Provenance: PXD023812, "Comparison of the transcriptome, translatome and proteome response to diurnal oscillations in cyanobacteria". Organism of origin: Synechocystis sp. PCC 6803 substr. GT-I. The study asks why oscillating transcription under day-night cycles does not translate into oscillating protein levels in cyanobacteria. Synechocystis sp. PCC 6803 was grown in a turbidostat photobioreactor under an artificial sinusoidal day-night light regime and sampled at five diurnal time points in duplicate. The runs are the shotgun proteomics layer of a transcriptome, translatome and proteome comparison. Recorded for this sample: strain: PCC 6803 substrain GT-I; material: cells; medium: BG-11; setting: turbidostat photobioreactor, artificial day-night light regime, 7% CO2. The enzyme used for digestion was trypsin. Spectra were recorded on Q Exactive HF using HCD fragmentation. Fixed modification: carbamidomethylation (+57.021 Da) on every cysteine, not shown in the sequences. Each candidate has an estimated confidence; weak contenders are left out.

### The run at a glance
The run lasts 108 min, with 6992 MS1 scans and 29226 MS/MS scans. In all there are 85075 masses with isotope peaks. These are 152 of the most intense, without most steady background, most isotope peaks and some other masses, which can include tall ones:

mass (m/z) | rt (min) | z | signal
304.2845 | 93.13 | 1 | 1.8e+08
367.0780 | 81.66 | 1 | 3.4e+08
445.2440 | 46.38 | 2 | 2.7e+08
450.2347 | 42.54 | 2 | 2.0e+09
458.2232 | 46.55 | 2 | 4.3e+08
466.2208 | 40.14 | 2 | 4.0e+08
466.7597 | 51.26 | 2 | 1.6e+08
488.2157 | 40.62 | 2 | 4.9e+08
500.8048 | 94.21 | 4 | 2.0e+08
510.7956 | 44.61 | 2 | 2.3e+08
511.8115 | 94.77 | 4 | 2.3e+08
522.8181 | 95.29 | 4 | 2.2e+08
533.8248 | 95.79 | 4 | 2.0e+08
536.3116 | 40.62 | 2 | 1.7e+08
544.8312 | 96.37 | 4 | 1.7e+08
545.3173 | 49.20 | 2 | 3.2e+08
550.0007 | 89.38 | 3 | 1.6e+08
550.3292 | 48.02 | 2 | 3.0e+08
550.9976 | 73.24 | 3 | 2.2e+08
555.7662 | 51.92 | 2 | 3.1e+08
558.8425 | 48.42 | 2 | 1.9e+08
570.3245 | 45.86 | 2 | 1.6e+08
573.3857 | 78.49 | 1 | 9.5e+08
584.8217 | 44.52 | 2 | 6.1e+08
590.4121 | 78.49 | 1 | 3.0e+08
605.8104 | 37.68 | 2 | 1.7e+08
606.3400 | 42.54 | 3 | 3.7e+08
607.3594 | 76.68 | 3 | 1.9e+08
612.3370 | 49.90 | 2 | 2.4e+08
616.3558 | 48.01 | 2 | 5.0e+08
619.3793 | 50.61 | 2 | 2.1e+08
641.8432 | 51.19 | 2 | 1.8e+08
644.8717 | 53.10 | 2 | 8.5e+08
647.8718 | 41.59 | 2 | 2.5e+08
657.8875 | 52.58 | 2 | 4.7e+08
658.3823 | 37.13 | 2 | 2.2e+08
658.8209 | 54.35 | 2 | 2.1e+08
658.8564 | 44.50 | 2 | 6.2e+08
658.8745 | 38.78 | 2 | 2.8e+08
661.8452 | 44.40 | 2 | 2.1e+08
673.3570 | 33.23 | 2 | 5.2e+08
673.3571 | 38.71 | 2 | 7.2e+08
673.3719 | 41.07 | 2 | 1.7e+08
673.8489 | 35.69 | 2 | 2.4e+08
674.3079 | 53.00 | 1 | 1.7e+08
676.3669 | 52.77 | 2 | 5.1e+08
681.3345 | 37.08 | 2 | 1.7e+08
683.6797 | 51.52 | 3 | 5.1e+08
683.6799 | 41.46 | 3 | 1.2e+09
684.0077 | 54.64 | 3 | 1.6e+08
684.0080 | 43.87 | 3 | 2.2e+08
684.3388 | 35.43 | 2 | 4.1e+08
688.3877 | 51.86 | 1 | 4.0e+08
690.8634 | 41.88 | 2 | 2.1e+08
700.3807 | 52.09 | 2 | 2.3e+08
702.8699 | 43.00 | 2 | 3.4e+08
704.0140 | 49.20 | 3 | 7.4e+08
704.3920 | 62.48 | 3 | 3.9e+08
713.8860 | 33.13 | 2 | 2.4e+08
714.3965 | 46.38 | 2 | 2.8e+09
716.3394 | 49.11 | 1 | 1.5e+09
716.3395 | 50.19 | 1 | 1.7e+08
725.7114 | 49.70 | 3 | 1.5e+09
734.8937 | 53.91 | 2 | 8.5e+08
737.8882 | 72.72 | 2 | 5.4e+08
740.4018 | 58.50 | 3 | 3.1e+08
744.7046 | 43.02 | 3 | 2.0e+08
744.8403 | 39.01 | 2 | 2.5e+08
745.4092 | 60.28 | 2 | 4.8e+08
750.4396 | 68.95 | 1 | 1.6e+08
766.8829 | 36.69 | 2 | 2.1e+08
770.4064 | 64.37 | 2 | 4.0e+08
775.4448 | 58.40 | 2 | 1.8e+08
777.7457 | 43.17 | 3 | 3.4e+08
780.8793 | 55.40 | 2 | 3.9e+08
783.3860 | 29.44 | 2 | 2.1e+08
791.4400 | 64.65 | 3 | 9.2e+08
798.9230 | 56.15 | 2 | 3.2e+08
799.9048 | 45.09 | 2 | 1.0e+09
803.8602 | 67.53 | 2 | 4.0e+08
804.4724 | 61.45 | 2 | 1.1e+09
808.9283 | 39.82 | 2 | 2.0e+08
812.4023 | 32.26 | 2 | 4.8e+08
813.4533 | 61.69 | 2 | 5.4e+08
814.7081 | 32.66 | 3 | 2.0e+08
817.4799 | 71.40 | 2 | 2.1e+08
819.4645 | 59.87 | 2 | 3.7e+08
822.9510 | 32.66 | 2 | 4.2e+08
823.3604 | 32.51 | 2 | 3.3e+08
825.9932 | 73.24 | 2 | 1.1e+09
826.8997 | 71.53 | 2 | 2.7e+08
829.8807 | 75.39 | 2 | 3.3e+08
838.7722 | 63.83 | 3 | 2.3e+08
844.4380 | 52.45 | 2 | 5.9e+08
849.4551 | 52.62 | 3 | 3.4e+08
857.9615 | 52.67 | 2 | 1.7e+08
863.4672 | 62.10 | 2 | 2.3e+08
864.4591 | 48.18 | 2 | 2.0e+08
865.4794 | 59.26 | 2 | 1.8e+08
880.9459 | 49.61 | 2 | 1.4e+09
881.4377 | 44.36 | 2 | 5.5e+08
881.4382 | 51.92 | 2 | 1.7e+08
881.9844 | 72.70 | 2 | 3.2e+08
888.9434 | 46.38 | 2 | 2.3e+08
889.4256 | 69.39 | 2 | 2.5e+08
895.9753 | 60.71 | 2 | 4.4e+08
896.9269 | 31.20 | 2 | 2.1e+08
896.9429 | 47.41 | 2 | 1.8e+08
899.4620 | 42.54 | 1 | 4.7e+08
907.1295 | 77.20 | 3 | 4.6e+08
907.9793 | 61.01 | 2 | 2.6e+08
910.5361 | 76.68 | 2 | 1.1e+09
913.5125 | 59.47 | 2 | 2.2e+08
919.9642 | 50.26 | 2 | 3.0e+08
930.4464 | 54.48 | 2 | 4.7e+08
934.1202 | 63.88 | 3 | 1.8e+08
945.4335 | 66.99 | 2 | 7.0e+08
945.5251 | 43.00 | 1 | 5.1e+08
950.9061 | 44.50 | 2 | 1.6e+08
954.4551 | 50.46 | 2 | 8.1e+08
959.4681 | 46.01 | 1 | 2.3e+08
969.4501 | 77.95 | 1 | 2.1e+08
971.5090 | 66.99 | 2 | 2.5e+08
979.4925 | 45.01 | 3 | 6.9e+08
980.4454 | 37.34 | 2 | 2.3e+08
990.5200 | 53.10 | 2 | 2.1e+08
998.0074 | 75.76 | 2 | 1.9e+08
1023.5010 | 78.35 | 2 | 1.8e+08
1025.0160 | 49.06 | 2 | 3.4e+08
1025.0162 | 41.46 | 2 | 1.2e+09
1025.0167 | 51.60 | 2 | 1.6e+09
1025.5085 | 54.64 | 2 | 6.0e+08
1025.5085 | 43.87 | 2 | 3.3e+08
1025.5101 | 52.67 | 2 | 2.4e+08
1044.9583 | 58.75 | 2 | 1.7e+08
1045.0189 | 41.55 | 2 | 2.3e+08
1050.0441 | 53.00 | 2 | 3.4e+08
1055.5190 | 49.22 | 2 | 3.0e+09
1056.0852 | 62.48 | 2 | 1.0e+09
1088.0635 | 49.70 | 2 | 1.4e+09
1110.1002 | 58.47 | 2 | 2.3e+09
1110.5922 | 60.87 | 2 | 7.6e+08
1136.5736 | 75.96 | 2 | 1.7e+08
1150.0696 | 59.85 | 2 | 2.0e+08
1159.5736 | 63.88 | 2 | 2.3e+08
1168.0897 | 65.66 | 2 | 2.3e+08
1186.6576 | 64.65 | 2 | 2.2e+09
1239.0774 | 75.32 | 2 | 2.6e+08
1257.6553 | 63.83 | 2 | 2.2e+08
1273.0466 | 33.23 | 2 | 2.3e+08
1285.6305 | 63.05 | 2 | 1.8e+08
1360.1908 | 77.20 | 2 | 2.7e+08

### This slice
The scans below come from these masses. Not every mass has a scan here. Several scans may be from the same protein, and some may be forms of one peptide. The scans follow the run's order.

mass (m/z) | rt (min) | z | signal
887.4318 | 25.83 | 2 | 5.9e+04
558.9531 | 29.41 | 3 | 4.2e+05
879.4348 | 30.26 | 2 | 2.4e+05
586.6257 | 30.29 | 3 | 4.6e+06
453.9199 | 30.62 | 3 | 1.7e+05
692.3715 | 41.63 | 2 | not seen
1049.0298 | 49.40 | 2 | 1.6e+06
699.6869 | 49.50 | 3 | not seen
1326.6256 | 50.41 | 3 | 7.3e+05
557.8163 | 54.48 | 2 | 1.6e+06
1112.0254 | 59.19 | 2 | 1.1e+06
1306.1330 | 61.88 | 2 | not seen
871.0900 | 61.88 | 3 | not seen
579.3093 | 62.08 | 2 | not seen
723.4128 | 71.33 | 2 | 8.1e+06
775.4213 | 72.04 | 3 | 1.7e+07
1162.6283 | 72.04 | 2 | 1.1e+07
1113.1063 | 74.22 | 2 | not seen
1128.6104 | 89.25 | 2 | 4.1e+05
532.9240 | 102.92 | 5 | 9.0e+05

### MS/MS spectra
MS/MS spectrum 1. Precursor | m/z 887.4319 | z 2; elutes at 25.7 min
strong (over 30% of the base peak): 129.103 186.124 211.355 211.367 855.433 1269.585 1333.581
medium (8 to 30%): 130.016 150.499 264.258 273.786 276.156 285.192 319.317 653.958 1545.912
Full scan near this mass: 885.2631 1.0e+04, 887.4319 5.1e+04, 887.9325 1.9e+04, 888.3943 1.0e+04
Sequence: GVVGKPEELSPM[+15.9949]EEEK, tentative
Assignments: a2 (129.10), y2 (276.16), int(VGK) (285.19), p-CH4SO^2+ (855.43), y11-CH4SO (1269.59), y11 (1333.58)

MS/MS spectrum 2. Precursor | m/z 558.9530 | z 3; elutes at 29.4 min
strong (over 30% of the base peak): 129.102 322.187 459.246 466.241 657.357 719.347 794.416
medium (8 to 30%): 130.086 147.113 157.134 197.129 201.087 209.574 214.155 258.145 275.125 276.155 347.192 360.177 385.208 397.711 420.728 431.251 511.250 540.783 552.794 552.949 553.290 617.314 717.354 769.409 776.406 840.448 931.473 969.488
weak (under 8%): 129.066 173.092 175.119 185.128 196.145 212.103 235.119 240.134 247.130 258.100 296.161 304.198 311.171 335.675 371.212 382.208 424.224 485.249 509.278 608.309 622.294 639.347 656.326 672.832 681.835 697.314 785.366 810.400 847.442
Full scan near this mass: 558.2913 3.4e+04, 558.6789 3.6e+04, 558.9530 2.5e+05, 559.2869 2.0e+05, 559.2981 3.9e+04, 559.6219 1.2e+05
Sequence: QIAEESGLKPGEFNR, firm
Assignments: y1 (175.12), a2 (214.16), int(SGL-H2O) (240.13), int(SGL) (258.15), b3-NH3 (296.16), y6^2+ (360.18), y7^2+ (424.22), y9^2+ (509.28), y10^2+ (552.79), p-H2O^3+ (552.95), y11-H2O^2+ (608.31), y11^2+ (617.31), y5 (622.29), y12-H2O^2+ (672.83), y12^2+ (681.84), b7-H2O (697.31), y13^2+ (717.35), y6 (719.35), b8-H2O (810.40), y7 (847.44)

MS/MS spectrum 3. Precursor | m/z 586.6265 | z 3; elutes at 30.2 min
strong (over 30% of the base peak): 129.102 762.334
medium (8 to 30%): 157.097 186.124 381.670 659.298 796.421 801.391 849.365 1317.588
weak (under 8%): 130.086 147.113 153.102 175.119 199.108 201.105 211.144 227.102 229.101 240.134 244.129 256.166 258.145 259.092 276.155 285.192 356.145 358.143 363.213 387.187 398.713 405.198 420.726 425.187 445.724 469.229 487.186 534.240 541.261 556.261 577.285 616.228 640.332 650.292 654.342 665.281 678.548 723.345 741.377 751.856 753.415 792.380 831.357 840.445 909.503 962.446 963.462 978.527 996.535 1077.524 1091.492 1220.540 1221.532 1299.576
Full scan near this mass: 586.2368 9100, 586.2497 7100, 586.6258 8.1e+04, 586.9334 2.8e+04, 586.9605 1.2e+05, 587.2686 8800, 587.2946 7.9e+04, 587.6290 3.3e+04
Sequence: GVVGKPEELSPMEEEK, firm
Assignments: a2 (129.10), y1-NH3 (130.09), y1 (147.11), b2 (157.10), int(GK) (186.12), int(PE-CO) (199.11), int(PM-CO) (201.11), int(PE) (227.10), int(PM) (229.10), b3 (256.17), y2-H2O (258.15), int(EE) (259.09), y2 (276.16), int(VGK) (285.19), int(PEE) (356.15), int(PME) (358.14), y6^2+ (381.67), y3-H2O (387.19), b8^2+ (398.71), y3 (405.20), y7^2+ (425.19), int(PEEL) (469.23), int(PMEE) (487.19), y4 (534.24), int(PEELS) (556.26), int(PMEEE) (616.23), y11-H2O^2+ (650.29), y11^2+ (659.30), y5 (665.28), y12^2+ (723.35), y13^2+ (751.86), y6 (762.33), y14-H2O^2+ (792.38), b8 (796.42), y14^2+ (801.39), y7-H2O (831.36), y7 (849.37), b9 (909.50), y8 (962.45), b10-H2O (978.53), b10 (996.54), y9 (1091.49), y10 (1220.54), y11-H2O (1299.58), y11 (1317.59)

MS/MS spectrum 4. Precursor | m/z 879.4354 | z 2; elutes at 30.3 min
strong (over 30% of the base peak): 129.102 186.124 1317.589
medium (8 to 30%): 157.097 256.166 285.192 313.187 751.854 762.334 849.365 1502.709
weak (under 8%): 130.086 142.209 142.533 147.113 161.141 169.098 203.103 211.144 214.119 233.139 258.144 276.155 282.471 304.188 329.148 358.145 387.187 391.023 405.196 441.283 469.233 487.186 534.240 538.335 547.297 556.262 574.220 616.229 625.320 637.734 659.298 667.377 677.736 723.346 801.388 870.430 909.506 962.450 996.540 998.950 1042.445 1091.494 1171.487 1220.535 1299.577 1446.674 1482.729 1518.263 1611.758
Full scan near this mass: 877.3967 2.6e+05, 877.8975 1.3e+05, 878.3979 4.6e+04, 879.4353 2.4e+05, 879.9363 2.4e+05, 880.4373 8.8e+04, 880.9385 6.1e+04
Same neutral mass as scan 3, in a different charge state and at about the same time. Shared peaks include that scan's y8, y9, y10, y11, y11^2+, y12^2+, y13^2+ and y14^2+.
Sequence: GVVGKPEELSPMEEEK, firm
Assignments: a2 (129.10), y1-NH3 (130.09), y1 (147.11), b2 (157.10), int(GK) (186.12), b3 (256.17), y2-H2O (258.14), y2 (276.16), a4 (285.19), b4 (313.19), int(PME) (358.15), y3-H2O (387.19), y3 (405.20), b5 (441.28), int(PEEL) (469.23), int(PMEE) (487.19), y4 (534.24), b6 (538.34), b11^2+ (547.30), int(PEELS) (556.26), int(PMEEE) (616.23), y11^2+ (659.30), b7 (667.38), y12^2+ (723.35), y13^2+ (751.85), y6 (762.33), y14^2+ (801.39), y7 (849.37), p-H2O^2+ (870.43), b9 (909.51), y8 (962.45), b10 (996.54), y9 (1091.49), y10 (1220.54), y11-H2O (1299.58), y11 (1317.59), y13 (1502.71), b15 (1611.76)

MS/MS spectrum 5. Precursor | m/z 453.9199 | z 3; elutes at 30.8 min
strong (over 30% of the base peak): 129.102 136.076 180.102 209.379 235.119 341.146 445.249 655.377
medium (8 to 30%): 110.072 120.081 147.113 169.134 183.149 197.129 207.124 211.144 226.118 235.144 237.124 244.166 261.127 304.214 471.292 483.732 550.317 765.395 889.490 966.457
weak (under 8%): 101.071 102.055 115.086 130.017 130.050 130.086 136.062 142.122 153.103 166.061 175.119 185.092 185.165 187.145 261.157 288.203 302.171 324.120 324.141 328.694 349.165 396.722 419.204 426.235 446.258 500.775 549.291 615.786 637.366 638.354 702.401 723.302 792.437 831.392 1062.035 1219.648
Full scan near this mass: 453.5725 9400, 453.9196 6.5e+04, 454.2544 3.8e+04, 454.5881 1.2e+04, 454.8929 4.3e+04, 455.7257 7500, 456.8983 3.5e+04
Sequence: LM[+15.9949]PLPHPSPLNK, firm
Assignments: Imm-H (110.07), y1-H2O (129.10), y1-NH3 (130.09), y1 (147.11), b2-CH4SO (197.13), b2 (261.13), y2 (261.16), y7^2+ (396.72), int(PHPS) (419.20), y8^2+ (445.25), y4 (471.29), y10^2+ (550.32), y6-H2O (637.37), y6-NH3 (638.35), y6 (655.38), y7 (792.44), y8 (889.49)

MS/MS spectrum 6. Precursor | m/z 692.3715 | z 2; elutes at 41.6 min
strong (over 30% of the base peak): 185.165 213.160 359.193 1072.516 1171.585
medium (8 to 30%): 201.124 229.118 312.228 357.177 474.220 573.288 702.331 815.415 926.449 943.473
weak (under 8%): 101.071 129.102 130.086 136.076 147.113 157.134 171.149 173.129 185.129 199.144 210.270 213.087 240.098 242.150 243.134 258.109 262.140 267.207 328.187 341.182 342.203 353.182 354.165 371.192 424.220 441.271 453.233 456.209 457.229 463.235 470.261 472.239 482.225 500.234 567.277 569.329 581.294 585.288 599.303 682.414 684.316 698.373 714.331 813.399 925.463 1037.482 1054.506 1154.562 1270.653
Sequence: IVVEQLEVDPDK, firm
Assignments: Imm-Q (101.07), y1-H2O (129.10), y1-NH3 (130.09), y1 (147.11), int(VV-CO) (171.15), a2 (185.17), int(VV) (199.14), int(VE-CO) (201.12), int(DP) (213.09), b2 (213.16), int(VE) (229.12), int(EQ-H2O) (240.10), int(QL) (242.15), int(LE) (243.13), int(EQ) (258.11), y2 (262.14), b3 (312.23), int(VVE) (328.19), y3-H2O (341.18), int(LEV) (342.20), int(EQL-H2O) (353.18), int(VEQ) (357.18), y3 (359.19), int(EQL) (371.19), b4 (441.27), y4-H2O (456.21), int(LEVD) (457.23), y8-H2O^2+ (463.24), int(VEQL) (470.26), y8^2+ (472.24), y4 (474.22), int(EQLE) (500.23), b5 (569.33), y5 (573.29), b6 (682.41), y6-H2O (684.32), y6 (702.33), y7 (815.42), y8-H2O (925.46), y8-NH3 (926.45), y8 (943.47), y9-H2O (1054.51), y9 (1072.52), y10-NH3 (1154.56), y10 (1171.59), y11 (1270.65)

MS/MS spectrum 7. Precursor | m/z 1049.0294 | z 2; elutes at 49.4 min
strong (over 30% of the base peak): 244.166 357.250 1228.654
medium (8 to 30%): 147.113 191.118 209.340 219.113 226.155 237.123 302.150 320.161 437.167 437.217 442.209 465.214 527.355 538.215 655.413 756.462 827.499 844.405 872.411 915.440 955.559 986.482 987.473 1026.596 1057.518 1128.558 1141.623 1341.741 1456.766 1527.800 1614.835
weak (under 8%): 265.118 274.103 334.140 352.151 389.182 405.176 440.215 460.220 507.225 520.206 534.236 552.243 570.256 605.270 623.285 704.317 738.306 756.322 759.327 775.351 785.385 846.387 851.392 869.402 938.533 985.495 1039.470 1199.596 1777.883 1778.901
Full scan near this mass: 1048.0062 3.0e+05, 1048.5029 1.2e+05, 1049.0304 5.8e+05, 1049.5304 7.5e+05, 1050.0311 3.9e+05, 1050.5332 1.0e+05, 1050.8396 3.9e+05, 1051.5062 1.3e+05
Sequence: AFTYSADLSDAQATQGIIPK, firm
Assignments: y1 (147.11), a2 (191.12), b2 (219.11), y2-H2O (226.16), int(TY-CO) (237.12), y2 (244.17), int(TY) (265.12), int(SAD) (274.10), b3-H2O (302.15), b3 (320.16), int(TYS-H2O) (334.14), int(TYS) (352.15), y3 (357.25), int(YSAD) (437.17), b4-H2O (465.21), y5 (527.36), b5-H2O (552.24), b5 (570.26), b6-H2O (623.29), y6 (655.41), b7-H2O (738.31), b7 (756.32), y7 (756.46), y8 (827.50), b8-H2O (851.39), b8 (869.40), y9-NH3 (938.53), y9 (955.56), y10 (1026.60), y11 (1141.62), y12 (1228.65), y13 (1341.74), y14 (1456.77), y15 (1527.80), y16 (1614.84), y17 (1777.88), y17 isotope (1778.90)

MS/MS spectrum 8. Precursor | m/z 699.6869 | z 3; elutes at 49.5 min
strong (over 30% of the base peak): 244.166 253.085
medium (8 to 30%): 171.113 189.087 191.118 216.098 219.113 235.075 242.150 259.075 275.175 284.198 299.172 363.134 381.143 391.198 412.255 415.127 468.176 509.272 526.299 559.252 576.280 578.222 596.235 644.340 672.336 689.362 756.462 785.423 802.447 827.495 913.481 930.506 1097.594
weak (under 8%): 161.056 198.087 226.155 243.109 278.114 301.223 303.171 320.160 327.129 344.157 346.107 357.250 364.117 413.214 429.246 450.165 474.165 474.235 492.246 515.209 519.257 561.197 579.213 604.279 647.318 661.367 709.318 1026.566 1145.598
Same neutral mass as scan 7, in a different charge state and at about the same time. The peaks in common include scan 7's b2, b3, y2, y3, y7 and y8.
Sequence: AFTYSADLSDAQATQGIIPK, good
Assignments: a2 (191.12), b2 (219.11), y2-H2O (226.16), y2 (244.17), b3 (320.16), y3 (357.25), y7 (756.46), y8 (827.50)

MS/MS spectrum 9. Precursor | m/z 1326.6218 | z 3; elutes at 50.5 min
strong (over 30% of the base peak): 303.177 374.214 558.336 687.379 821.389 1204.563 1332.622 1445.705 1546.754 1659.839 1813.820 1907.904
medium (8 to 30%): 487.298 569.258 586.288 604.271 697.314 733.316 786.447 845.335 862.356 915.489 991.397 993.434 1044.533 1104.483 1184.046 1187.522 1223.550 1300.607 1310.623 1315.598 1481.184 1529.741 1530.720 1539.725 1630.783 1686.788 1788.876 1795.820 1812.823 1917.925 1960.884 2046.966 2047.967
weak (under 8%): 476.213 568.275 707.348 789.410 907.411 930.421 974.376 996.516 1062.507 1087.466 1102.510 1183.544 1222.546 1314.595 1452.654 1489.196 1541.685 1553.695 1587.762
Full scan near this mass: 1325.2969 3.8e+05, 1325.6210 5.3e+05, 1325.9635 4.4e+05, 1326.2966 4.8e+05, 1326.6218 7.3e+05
Sequence: no peptide assigned

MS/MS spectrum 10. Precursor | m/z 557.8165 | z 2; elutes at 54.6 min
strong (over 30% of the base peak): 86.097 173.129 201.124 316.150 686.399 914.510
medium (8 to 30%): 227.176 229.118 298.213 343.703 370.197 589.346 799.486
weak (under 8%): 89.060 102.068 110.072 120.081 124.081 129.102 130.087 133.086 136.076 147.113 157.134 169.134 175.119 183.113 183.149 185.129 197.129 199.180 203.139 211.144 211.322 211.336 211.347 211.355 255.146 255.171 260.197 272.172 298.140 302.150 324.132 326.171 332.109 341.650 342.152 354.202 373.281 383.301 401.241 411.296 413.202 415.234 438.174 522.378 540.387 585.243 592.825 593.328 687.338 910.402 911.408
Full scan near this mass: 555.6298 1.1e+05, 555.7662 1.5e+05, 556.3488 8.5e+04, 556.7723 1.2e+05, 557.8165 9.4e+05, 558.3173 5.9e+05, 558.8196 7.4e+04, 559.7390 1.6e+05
Sequence: SIDLPGFLPR, firm
Assignments: Imm-L/I (86.10), Imm-F (120.08), a2 (173.13), y1 (175.12), b2-H2O (183.11), int(LP-CO) (183.15), b2 (201.12), int(LP) (211.14), int(ID) (229.12), y2-NH3 (255.15), y2 (272.17), b3-H2O (298.14), int(PGF) (302.15), b3 (316.15), int(DLP) (326.17), y6^2+ (343.70), int(LPGF) (415.23), y5 (589.35), y6 (686.40), y7 (799.49), y8 (914.51)

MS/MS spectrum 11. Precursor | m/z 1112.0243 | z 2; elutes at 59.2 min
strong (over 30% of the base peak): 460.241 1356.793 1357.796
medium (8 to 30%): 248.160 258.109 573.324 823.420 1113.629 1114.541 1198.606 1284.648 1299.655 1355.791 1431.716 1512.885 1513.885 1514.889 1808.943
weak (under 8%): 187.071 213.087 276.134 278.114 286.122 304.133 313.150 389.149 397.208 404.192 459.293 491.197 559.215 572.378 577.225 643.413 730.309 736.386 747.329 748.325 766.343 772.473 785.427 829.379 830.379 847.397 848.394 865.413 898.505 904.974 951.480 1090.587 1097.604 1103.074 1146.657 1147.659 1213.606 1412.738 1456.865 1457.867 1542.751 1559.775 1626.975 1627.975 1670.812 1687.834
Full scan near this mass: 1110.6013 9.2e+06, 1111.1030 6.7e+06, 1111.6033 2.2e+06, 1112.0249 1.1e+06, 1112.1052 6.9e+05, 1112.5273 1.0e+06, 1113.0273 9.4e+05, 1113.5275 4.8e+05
Sequence: GEAMFQQFAVYQSYLPDTK, firm
Assignments: b2 (187.07), y2 (248.16), b3 (258.11), b4 (389.15), int(FQQ) (404.19), y4 (460.24), y5 (573.32), y6 (736.39), y7 (823.42), y8 (951.48), y9 (1114.54), y10 (1213.61), y11 (1284.65), y12 (1431.72), y13-NH3 (1542.75), y13 (1559.78), y14-NH3 (1670.81), y14 (1687.83)

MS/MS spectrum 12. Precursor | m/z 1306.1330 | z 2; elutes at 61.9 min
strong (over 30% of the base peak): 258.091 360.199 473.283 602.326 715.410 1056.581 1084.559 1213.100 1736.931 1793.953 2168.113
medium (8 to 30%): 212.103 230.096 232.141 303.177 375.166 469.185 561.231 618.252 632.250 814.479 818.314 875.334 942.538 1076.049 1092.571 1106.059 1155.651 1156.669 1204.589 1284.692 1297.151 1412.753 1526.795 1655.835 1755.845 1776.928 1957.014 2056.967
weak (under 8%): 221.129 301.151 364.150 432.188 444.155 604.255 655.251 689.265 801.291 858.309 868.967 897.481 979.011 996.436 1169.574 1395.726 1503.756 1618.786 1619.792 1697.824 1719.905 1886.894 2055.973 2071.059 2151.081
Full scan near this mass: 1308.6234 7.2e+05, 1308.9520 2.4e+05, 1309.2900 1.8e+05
Sequence: ADPCPNYGPLNQEVNQVLELGAGR, firm
Assignments: int(PN) (212.10), int(PC-CO) (230.10), y2 (232.14), int(PC) (258.09), y3 (303.18), y4 (360.20), int(PNY) (375.17), int(PNYG) (432.19), b4 (444.16), int(PCPN) (469.19), y5 (473.28), y6 (602.33), int(PCPNY) (632.25), b6 (655.25), y7 (715.41), b7-NH3 (801.29), y8 (814.48), b7 (818.31), b8-NH3 (858.31), y16^2+ (868.97), b8 (875.33), y17^2+ (897.48), y9 (942.54), y18^2+ (979.01), y10 (1056.58), y20-NH3^2+ (1076.05), y20^2+ (1084.56), y11 (1155.65), y22-NH3^2+ (1204.59), y22^2+ (1213.10), y12 (1284.69), y13-NH3 (1395.73), y13 (1412.75), y14 (1526.80), y16-NH3 (1719.91), y16 (1736.93), y17-NH3 (1776.93), y17 (1793.95), y18 (1957.01), y19 (2071.06), y20-NH3 (2151.08), y20 (2168.11)
Another precursor seems to contribute: EIGTPIIMHDFFTGGFTANTTLAR, 2+, precursor 1305.66. Ions: y14 (1503.76), y15 (1618.79), y16 (1755.85), y17 (1886.89)

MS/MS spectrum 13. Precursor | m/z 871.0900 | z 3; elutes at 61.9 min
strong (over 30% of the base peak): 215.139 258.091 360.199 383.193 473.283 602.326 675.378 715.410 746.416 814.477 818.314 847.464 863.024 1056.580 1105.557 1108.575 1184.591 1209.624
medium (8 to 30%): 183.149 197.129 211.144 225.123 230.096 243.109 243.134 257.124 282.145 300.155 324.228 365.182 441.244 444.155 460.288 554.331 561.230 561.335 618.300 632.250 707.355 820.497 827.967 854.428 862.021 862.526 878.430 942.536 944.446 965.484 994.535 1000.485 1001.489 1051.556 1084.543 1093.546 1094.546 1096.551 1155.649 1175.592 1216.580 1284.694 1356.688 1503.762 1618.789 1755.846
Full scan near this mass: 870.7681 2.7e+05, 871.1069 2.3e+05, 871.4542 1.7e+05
The same neutral mass as scan 12, at another charge and at about the same time. Recurring here: scan 12's y5, y6, y7, y8, y9, y10, y11 and y12.
Sequence: ADPCPNYGPLNQEVNQVLELGAGR, good
Assignments: y4 (360.20), int(VNQV) (441.24), b4 (444.16), y5 (473.28), y6 (602.33), int(PCPNY) (632.25), y7 (715.41), y8 (814.48), b7 (818.31), y9 (942.54), y10 (1056.58), y11 (1155.65), y12 (1284.69)
Another precursor seems to contribute: EIGTPIIMHDFFTGGFTANTTLAR, 3+, precursor 870.77. Ions: b2 (243.13), b3 (300.16), y4 (460.29), y5 (561.34), y6 (675.38), y7 (746.42), y8 (847.46), y9 (994.54), y10 (1051.56), y11 (1108.58), y12 (1209.62), y13 (1356.69), y14 (1503.76), y15 (1618.79), y16 (1755.85)

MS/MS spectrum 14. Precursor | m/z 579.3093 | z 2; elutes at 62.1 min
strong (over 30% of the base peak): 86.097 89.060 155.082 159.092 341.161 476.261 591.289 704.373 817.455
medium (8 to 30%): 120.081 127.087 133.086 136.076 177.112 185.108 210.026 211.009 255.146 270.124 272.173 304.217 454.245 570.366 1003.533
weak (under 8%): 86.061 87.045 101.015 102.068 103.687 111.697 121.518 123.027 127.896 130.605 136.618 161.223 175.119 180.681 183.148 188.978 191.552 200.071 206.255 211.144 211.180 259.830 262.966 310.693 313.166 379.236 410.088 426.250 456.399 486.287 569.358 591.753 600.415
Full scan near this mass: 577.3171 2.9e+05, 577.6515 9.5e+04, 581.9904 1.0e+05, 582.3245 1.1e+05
Sequence: no peptide assigned

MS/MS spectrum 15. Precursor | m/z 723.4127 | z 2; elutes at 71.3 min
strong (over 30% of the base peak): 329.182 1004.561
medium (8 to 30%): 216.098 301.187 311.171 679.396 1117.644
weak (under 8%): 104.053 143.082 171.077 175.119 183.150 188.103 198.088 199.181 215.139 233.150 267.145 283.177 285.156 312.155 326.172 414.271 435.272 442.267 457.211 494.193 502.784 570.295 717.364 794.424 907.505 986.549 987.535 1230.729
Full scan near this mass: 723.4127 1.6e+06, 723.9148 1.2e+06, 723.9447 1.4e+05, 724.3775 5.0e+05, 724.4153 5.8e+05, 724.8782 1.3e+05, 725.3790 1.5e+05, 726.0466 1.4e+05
Sequence: NTLIPLDMIFLR, firm
Assignments: Imm-M (104.05), y1 (175.12), a2 (188.10), b2-H2O (198.09), int(TL) (215.14), b2 (216.10), a3 (301.19), b3-H2O (311.17), b3-NH3 (312.16), int(PLD) (326.17), b3 (329.18), a4 (414.27), y3 (435.27), b4 (442.27), int(PLDM) (457.21), y8^2+ (502.78), int(PLDMI) (570.30), y5 (679.40), int(PLDMIF) (717.36), y6 (794.42), y7 (907.51), y8-H2O (986.55), y8-NH3 (987.54), y8 (1004.56), y9 (1117.64), y10 (1230.73)

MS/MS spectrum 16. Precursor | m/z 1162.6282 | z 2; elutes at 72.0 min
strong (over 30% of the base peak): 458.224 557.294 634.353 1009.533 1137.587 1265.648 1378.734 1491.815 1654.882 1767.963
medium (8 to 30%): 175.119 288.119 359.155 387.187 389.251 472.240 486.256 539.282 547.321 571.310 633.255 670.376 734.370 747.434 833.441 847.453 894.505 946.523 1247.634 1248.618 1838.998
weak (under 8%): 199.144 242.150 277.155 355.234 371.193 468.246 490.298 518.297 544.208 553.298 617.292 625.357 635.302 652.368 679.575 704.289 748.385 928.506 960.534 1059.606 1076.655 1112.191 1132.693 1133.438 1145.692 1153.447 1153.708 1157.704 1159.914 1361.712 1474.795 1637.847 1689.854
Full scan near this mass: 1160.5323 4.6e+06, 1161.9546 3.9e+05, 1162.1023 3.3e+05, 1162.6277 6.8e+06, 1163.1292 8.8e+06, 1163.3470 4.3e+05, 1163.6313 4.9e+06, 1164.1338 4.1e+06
Sequence: VVTDAALYLLQQDFLSGTTIR, firm
Assignments: y1 (175.12), b2 (199.14), int(LQ) (242.15), int(LY) (277.16), int(TDA) (288.12), int(LLQ) (355.23), int(TDAA) (359.16), int(DAAL) (371.19), int(VTDA) (387.19), y3 (389.25), b5-H2O (468.25), b5 (486.26), y4 (490.30), int(YLLQ) (518.30), b6-H2O (539.28), y5 (547.32), b6 (557.29), y6 (634.35), b7-H2O (652.37), b7 (670.38), y7 (747.43), b8 (833.44), y8 (894.51), b9-H2O (928.51), b9 (946.52), y9 (1009.53), b10 (1059.61), y10 (1137.59), y11-H2O (1247.63), y11-NH3 (1248.62), y11 (1265.65), y12-NH3 (1361.71), y12 (1378.73), y13-NH3 (1474.80), y13 (1491.82), y14-NH3 (1637.85), y14 (1654.88), y15 (1767.96), y16 (1839.00)

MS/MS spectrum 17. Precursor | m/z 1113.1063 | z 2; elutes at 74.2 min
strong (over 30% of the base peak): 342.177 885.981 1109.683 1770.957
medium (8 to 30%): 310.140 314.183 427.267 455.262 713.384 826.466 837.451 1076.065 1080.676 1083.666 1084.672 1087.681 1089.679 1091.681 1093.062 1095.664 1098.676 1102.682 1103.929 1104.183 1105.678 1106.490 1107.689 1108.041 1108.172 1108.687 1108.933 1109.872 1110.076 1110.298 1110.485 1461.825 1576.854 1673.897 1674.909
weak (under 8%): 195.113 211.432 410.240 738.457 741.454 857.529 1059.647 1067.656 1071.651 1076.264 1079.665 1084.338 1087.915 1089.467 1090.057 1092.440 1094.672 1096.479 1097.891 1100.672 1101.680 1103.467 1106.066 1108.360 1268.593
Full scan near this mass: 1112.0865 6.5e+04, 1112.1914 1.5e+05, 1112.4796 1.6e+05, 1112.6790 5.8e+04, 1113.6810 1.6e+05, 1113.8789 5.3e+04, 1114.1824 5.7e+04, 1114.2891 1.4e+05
Sequence: GAGGVIPPN[+0.9840]ATLEFEVELLGIK, tentative
Assignments: int(PPN[+0.9840]) (310.14), a5 (314.18), b5 (342.18), a6 (427.27), b6 (455.26), y15^2+ (837.45), y16^2+ (885.98), y13 (1461.83), y14 (1576.85), y15 (1673.90), y15 isotope (1674.91), y16 (1770.96)

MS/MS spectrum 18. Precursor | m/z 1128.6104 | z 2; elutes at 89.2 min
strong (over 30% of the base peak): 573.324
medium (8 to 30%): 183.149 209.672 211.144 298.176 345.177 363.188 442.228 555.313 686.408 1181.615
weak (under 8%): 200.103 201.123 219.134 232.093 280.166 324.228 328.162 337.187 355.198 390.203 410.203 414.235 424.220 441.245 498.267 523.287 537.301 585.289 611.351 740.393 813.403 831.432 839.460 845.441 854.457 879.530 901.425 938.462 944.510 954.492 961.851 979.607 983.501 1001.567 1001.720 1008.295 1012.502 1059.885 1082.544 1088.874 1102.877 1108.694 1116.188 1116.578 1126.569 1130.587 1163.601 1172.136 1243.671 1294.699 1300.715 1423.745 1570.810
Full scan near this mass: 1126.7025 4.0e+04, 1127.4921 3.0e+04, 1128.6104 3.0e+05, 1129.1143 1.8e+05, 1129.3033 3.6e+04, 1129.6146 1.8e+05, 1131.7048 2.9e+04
Sequence: AQQLGLEVDQVLEFLPLSGSL, firm
Assignments: int(LP-CO) (183.15), b2 (200.10), y2-H2O (201.12), int(LP) (211.14), y2 (219.13), int(SGS) (232.09), int(PLS-H2O) (280.17), int(PLS) (298.18), int(LPL) (324.23), b3 (328.16), y4-H2O (345.18), int(PLSG) (355.20), y4 (363.19), int(LEF) (390.20), b4-NH3 (424.22), b4 (441.25), int(VDQV) (442.23), b5 (498.27), y6-H2O (555.31), y6 (573.32), b6 (611.35), y7 (686.41), b7 (740.39), b8 (839.46), y9-H2O (944.51), b9 (954.49), b10 (1082.54), b11-H2O (1163.60), b11 (1181.62), b12 (1294.70), b13 (1423.75), b14 (1570.81)

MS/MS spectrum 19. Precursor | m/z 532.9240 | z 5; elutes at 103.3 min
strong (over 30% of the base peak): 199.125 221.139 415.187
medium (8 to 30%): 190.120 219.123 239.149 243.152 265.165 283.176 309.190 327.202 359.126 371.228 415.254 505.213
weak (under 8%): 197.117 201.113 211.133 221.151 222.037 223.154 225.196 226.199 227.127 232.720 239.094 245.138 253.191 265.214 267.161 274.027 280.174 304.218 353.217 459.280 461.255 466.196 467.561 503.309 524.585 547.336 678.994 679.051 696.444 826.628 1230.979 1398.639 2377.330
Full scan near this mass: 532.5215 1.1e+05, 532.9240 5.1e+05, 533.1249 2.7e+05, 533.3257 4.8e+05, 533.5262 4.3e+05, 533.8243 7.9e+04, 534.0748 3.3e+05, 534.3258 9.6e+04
Sequence: not identified

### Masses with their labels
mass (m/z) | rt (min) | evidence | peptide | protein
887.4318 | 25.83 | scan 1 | GVVGKPEELSPM[+15.9949]EEEK (uncertain) | glgA1, if the peptide is right
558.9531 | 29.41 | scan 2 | QIAEESGLKPGEFNR | Slr1218 protein (P73461)
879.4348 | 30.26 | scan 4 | GVVGKPEELSPMEEEK | glgA1
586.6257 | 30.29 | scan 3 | GVVGKPEELSPMEEEK | glgA1
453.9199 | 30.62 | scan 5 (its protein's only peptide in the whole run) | LM[+15.9949]PLPHPSPLNK | Sll1217 protein (P74030) (rests on one peptide)
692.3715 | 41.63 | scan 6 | IVVEQLEVDPDK | acpP
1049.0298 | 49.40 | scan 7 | AFTYSADLSDAQATQGIIPK | gdh
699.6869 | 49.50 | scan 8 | AFTYSADLSDAQATQGIIPK | gdh
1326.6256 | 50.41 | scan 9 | not assigned | -
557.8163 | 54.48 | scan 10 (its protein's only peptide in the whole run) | SIDLPGFLPR | Slr0937 protein (P74302) (rests on one peptide)
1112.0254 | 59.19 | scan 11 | GEAMFQQFAVYQSYLPDTK | glgA1
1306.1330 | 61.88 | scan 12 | ADPCPNYGPLNQEVNQVLELGAGR | Slr1236 protein (P73483)
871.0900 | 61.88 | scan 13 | ADPCPNYGPLNQEVNQVLELGAGR | Slr1236 protein (P73483)
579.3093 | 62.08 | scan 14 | not assigned | -
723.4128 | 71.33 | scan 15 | NTLIPLDMIFLR | Slr1236 protein (P73483)
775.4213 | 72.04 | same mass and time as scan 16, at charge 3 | VVTDAALYLLQQDFLSGTTIR | gdh
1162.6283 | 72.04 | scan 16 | VVTDAALYLLQQDFLSGTTIR | gdh
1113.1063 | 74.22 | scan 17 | GAGGVIPPN[+0.9840]ATLEFEVELLGIK (uncertain) | ytfC, if the peptide is right
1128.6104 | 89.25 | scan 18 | AQQLGLEVDQVLEFLPLSGSL | Slr1236 protein (P73483)
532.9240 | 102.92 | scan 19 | not assigned | -

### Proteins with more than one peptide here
- Scans 3, 4 and 11: 2 peptides of Glycogen synthase 1 (glgA1, P74521). These scans cover residues 61-79 and 453-468 of its 477 residues. Scan 1 may belong here too.
- Scans 7, 8 and 16: 2 peptides of Glucose dehydrogenase (gdh, P73684). These scans cover residues 57-76 and 219-239 of its 248 residues.
- Scans 12, 13, 15 and 18: 3 peptides of Slr1236 protein (slr1236, P73483). These scans cover residues 106-117 and 133-177 of its 177 residues.